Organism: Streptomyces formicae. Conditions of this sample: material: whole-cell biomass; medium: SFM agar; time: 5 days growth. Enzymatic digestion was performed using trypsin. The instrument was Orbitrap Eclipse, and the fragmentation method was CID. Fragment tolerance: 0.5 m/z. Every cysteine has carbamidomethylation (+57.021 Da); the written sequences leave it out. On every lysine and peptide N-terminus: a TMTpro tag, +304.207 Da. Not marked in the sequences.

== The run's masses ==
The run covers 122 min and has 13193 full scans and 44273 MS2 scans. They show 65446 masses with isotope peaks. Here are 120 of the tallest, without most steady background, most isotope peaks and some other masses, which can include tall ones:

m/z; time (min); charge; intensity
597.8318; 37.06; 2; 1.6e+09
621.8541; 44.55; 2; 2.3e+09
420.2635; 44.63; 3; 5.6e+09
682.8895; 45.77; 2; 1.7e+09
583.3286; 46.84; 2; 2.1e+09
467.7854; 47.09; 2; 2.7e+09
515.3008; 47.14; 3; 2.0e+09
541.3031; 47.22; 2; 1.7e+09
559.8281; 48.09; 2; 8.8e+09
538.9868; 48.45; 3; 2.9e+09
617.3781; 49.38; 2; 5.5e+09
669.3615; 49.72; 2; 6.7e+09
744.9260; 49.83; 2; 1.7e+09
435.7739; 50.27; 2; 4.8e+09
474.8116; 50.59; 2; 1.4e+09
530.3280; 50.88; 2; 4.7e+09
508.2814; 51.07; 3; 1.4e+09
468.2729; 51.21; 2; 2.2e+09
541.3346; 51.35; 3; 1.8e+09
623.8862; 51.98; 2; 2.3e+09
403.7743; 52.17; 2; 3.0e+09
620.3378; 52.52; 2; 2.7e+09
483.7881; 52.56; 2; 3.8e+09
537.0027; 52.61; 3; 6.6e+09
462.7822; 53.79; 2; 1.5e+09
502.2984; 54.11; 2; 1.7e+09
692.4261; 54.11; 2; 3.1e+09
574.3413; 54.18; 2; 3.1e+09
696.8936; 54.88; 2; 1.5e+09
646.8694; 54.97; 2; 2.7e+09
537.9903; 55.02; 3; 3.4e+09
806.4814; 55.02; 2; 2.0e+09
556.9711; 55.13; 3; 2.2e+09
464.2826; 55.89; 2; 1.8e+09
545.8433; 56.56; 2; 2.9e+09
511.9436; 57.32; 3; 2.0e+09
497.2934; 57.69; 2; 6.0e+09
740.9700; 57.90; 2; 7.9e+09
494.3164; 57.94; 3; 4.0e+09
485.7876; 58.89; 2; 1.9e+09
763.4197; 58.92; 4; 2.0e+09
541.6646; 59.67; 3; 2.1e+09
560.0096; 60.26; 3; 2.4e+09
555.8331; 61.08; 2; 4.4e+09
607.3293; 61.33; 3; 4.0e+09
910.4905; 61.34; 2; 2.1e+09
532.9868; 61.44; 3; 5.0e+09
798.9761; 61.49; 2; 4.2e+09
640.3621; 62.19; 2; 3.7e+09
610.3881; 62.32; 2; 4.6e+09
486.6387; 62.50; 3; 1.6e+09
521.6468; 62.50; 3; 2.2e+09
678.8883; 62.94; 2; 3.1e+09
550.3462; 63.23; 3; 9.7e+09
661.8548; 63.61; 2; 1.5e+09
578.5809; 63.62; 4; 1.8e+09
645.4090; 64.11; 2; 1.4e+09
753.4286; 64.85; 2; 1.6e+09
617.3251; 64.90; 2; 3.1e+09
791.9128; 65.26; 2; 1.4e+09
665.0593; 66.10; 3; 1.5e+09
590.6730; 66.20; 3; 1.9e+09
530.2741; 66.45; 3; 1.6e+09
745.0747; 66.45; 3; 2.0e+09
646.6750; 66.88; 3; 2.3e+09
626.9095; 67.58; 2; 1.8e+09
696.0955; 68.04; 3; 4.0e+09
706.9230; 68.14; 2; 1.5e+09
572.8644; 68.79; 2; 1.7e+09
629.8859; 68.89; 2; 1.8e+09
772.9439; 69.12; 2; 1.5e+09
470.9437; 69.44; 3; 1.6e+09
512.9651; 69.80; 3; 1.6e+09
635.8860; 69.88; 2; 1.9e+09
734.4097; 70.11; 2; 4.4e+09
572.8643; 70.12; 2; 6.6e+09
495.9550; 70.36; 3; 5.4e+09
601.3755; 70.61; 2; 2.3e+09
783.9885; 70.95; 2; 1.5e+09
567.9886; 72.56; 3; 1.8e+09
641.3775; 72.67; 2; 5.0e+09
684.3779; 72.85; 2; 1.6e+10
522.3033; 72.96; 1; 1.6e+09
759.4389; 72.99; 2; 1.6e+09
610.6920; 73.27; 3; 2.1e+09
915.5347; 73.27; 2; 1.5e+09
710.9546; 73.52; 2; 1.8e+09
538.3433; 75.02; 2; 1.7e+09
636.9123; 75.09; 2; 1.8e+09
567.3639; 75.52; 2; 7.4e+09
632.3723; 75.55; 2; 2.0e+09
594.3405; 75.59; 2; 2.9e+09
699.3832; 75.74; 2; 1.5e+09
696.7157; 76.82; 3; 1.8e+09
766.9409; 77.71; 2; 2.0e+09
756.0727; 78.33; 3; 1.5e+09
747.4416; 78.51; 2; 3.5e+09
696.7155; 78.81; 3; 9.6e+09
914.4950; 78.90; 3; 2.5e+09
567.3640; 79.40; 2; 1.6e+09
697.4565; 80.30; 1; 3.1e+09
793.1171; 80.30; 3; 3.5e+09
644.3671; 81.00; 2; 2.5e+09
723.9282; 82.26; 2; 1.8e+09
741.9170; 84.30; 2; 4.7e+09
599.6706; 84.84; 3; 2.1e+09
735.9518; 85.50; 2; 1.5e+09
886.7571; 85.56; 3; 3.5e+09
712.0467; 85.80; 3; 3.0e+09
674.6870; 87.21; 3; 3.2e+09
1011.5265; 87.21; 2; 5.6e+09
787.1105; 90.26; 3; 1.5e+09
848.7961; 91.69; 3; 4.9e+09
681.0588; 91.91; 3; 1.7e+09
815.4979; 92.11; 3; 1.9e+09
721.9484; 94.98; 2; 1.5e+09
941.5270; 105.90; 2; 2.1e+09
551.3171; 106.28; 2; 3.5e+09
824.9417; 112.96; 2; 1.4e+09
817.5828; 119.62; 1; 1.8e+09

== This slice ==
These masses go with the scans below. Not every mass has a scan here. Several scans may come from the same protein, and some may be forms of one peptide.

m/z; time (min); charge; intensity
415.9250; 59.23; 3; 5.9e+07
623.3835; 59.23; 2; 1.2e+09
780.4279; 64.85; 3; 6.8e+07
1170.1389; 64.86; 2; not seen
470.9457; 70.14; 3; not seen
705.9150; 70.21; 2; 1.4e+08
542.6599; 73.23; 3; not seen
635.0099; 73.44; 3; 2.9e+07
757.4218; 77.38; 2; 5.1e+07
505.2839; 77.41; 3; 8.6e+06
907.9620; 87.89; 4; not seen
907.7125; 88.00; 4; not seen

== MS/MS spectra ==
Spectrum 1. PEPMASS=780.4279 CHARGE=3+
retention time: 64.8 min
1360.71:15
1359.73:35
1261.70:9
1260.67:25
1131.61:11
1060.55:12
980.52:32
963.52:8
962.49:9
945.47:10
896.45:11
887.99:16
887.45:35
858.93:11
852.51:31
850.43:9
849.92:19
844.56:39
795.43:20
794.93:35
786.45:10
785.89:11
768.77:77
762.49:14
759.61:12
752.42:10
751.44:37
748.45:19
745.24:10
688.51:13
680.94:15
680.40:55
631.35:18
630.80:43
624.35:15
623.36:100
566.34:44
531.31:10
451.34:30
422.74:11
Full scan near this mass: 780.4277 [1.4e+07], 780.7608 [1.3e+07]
Best hit: VNGLGVSEAEVQTQGDK (almost certain)
Source protein: Protein translocase subunit SecD (secD, A0A291Q484)
What each peak is:
ion	m/z
b6++	422.74
y1	451.34
y2	566.34
y3	623.36
y3 iso1	624.35
b10++	630.80
b11++	680.40
b4	688.51
y11++	748.45
y4	751.44
y4 iso1	752.42
b13-H2O++	785.89
b13++	794.93
b6	844.56
b14-H2O++	849.92
y5	852.51
b14++	858.93
b15++	887.45
b16++	945.47
y6-H2O	962.49
y6	980.52
b8	1060.55
b9	1131.61
b10	1260.67
b10 iso1	1261.70
b11	1359.73
b11 iso1	1360.71

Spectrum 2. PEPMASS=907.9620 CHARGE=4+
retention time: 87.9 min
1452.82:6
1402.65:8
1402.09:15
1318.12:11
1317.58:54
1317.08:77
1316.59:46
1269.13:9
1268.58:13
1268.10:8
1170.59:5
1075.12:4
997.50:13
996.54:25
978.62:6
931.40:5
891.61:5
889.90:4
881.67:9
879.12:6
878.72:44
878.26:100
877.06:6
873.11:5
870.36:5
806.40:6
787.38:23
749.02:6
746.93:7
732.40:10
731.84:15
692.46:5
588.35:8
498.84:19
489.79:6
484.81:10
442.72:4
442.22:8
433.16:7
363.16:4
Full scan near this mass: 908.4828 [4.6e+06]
Best hit: APDHTGLPPALVITAEYDPLRDEGEQYAER with an M+1 precursor (about even)
Source protein: Esterase/lipase/thioesterase (KY5_6711c, A0A291QJ27), if the peptide is right
What each peak is:
ion	m/z
b4++	363.16
b6++	442.22
b7++	498.84
b3	588.35
y12++	731.84
y23+++	878.26
b7-H2O	978.62
b7	996.54
b7 iso1	997.50
y22++	1268.58
y23++	1317.08
y25++	1402.09

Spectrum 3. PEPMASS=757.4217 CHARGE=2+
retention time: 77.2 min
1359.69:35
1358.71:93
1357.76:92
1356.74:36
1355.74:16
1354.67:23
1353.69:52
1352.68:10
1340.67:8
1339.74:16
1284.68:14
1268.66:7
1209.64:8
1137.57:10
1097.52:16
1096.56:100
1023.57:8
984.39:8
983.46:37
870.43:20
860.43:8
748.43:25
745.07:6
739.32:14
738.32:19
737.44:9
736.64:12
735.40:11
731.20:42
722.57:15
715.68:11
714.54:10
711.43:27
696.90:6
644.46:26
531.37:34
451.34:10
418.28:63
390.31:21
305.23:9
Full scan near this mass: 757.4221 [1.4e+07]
Best hit: IIIDTYGGMAR (almost certain)
Source protein: S-adenosylmethionine synthase (metK, A0A291Q450)
What each peak is:
ion	m/z
a1	390.31
b1	418.28
b2	531.37
b3	644.46
y7-NH3	738.32
parent-H2O++	748.43
b5	860.43
y8	870.43
y9	983.46
y9 iso1	984.39
b6	1023.57
y10	1096.56
y10 iso1	1097.52
b8	1137.57
b9	1268.66
b10	1339.74
b10 iso1	1340.67

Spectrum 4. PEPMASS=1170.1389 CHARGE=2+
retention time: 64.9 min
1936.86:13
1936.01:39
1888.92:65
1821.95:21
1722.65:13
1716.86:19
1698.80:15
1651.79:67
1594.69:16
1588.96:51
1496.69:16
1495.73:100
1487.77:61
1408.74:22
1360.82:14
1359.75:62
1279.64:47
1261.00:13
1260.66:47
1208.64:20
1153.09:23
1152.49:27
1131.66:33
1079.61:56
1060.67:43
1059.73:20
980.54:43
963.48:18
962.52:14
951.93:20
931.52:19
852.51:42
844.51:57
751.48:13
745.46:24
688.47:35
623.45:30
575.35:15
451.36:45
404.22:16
The same neutral mass as scan 1, in a different charge state and at about the same time. Recurring here: that scan's b9, b10, b11, y1, y3, y4, y5 and y6.
Best hit: VNGLGVSEAEVQTQGDK (almost certain)
Source protein: Protein translocase subunit SecD (secD, A0A291Q484)
What each peak is:
ion	m/z
b1	404.22
y1	451.36
b3	575.35
y3	623.45
b4	688.47
b5	745.46
y4	751.48
b6	844.51
y5	852.51
b7	931.52
y6-H2O	962.52
y6-NH3	963.48
y6	980.54
b8	1060.67
y7	1079.61
b9	1131.66
y8	1208.64
b10	1260.66
y9	1279.64
b11	1359.75
b11 iso1	1360.82
y10	1408.74
b12	1487.77
y11	1495.73
y11 iso1	1496.69
b13	1588.96
y12	1594.69
y13	1651.79
b14-H2O	1698.80
b14	1716.86
y15	1821.95
b16	1888.92
y16	1936.01
y16 iso1	1936.86

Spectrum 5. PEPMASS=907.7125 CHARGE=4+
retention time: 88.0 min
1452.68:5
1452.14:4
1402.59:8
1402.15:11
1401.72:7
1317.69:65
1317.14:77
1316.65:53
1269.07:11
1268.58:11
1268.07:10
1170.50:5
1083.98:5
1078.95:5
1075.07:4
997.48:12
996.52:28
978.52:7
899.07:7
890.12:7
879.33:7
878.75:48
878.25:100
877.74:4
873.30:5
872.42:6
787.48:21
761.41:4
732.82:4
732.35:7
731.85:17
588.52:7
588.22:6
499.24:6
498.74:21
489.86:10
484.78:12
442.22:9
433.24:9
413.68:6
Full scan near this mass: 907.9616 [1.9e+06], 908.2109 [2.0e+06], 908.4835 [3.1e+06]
Best hit: APDHTGLPPALVITAEYDPLRDEGEQYAER (about even)
Source protein: Esterase/lipase/thioesterase (KY5_6711c, A0A291QJ27), if the peptide is right
What each peak is:
ion	m/z
b5++	413.68
b6-H2O++	433.24
b6++	442.22
b7-H2O++	489.86
b7++	498.74
b3	588.52
y12++	731.85
y23+++	878.25
b7-H2O	978.52
b7	996.52
b7 iso1	997.48
y22++	1268.58
y23++	1317.14
y25++	1402.15
y26++	1452.68

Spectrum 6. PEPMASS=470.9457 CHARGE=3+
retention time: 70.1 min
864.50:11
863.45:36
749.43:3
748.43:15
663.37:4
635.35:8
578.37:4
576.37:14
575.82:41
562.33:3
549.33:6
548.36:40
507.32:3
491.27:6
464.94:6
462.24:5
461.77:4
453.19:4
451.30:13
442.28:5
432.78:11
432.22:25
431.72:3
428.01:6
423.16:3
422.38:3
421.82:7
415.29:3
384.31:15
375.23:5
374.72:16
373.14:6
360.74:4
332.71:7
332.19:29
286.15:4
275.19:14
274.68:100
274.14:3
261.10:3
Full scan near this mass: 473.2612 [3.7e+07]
Best hit: WSGLDPK (almost certain)
Source protein: Protein translocase subunit SecD (secD, A0A291Q484)
What each peak is:
ion	m/z
y2++	274.68
y3++	332.19
b4++	374.72
b5++	432.22
y1	451.30
b1	491.27
y2	548.36
y2 iso1	549.33
b2	578.37
b3	635.35
y3	663.37
b4	748.43
b4 iso1	749.43
b5	863.45
b5 iso1	864.50

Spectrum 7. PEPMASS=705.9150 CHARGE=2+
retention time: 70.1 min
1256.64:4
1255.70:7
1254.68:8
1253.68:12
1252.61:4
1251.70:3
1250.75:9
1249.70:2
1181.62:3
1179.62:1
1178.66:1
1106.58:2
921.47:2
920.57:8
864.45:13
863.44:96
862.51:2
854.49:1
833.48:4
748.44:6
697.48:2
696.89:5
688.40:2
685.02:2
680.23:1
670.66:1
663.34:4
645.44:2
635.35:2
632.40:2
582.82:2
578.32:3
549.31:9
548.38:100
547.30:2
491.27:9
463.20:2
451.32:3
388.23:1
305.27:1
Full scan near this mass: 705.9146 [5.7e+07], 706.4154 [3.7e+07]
The same neutral mass as scan 6, at another charge and at about the same time. Recurring here: scan 6's b1, b2, b3, b4, b5, y1, y2 and y3.
Best hit: WSGLDPK (almost certain)
Source protein: Protein translocase subunit SecD (secD, A0A291Q484)
What each peak is:
ion	m/z
y1	451.32
a1	463.20
b1	491.27
y2	548.38
y2 iso1	549.31
b2	578.32
b3	635.35
y3-H2O	645.44
y3	663.34
parent-H2O++	696.89
b4	748.44
y5	833.48
b5	863.44
b5 iso1	864.45
y6	920.57
y6 iso1	921.47

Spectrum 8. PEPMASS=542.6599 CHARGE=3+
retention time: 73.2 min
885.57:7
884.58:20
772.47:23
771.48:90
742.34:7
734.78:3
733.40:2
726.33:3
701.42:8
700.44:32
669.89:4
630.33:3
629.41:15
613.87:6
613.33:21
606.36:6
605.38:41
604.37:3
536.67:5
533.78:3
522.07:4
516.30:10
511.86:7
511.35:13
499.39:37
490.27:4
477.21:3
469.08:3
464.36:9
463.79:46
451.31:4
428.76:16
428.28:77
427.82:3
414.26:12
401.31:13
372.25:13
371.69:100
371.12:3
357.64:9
Best hit: TAQHLAAIDLLR (almost certain)
Source protein: Uncharacterized protein (KY5_0409c, A0A291Q1P1)
What each peak is:
ion	m/z
b4++	371.69
y3	401.31
b5++	428.28
b6++	463.79
b2	477.21
b7-H2O++	490.27
b7++	499.39
y9++	511.35
y4	516.30
b9-H2O++	604.37
b3	605.38
b3 iso1	606.36
b9++	613.33
y5	629.41
y5 iso1	630.33
b10++	669.89
y6	700.44
y6 iso1	701.42
b4	742.34
y7	771.48
y7 iso1	772.47
y8	884.58
y8 iso1	885.57

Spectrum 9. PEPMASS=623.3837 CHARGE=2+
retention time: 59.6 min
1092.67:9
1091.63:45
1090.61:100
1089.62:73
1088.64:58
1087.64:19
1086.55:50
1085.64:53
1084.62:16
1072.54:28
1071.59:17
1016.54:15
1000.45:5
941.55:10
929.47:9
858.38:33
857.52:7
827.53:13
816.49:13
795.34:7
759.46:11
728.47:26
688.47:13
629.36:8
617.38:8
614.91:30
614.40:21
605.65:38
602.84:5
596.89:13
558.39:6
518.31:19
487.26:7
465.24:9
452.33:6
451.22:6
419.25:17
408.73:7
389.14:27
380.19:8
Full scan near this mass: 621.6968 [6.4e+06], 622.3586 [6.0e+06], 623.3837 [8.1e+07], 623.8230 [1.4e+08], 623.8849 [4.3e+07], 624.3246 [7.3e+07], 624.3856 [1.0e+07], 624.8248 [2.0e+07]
Best hit: NVVAAGLAAR (almost certain)
Source protein: S-adenosylmethionine synthase (metK, A0A291Q450)
What each peak is:
ion	m/z
b1	419.25
y5	487.26
b2	518.31
y6	558.39
parent-H2O++	614.40
b3	617.38
y7	629.36
b4	688.47
y8	728.47
b5	759.46
b6	816.49
y9	827.53
b7	929.47
b9	1071.59

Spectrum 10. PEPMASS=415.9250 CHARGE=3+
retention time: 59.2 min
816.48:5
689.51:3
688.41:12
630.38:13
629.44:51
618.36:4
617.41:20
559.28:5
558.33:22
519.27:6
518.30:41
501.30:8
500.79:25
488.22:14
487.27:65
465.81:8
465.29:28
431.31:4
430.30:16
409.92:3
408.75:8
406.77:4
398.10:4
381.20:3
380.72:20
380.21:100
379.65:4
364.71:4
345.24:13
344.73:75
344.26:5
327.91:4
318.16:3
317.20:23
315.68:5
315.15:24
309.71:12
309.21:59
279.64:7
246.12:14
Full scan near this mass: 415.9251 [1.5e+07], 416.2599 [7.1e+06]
Same neutral mass as scan 9, in a different charge state and at about the same time. Recurring here: scan 9's b2, b3, b4, b6, y5, y6 and y7.
Best hit: NVVAAGLAAR (almost certain)
Source protein: S-adenosylmethionine synthase (metK, A0A291Q450)
What each peak is:
ion	m/z
y2	246.12
y6++	279.64
b3++	309.21
y7++	315.15
y3	317.20
b4++	344.73
y8++	364.71
b5++	380.21
b6++	408.75
y4	430.30
y4 iso1	431.31
b7++	465.29
y5	487.27
y5 iso1	488.22
b8++	500.79
b2	518.30
b2 iso1	519.27
y6	558.33
y6 iso1	559.28
b3	617.41
b3 iso1	618.36
y7	629.44
y7 iso1	630.38
b4	688.41
b4 iso1	689.51
b6	816.48

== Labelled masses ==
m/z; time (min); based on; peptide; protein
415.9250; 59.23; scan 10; NVVAAGLAAR; metK
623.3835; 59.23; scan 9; NVVAAGLAAR; metK
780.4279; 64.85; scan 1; VNGLGVSEAEVQTQGDK; secD
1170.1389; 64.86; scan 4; VNGLGVSEAEVQTQGDK; secD
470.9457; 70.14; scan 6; WSGLDPK; secD
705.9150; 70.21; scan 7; WSGLDPK; secD
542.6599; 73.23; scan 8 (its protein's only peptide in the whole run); TAQHLAAIDLLR; Uncharacterized protein (A0A291Q1P1) (rests on one peptide)
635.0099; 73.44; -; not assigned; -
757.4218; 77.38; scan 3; IIIDTYGGMAR; metK
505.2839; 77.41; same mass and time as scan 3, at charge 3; IIIDTYGGMAR; metK
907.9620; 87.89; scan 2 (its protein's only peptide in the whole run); APDHTGLPPALVITAEYDPLRDEGEQYAER with an M+1 precursor (uncertain); Esterase/lipase/thioesterase (A0A291QJ27), if the peptide is right (rests on one peptide)
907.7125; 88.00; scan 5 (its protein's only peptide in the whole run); APDHTGLPPALVITAEYDPLRDEGEQYAER (uncertain); Esterase/lipase/thioesterase (A0A291QJ27), if the peptide is right (rests on one peptide)

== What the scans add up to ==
- Scans 1, 4, 6 and 7: 2 peptides of Protein translocase subunit SecD (secD, A0A291Q484). These scans cover residues 91-107 and 557-563 of its 586 residues.
- Scans 3, 9 and 10: 2 peptides of S-adenosylmethionine synthase (metK, A0A291Q450). These scans cover residues 264-274 and 302-311 of its 402 residues.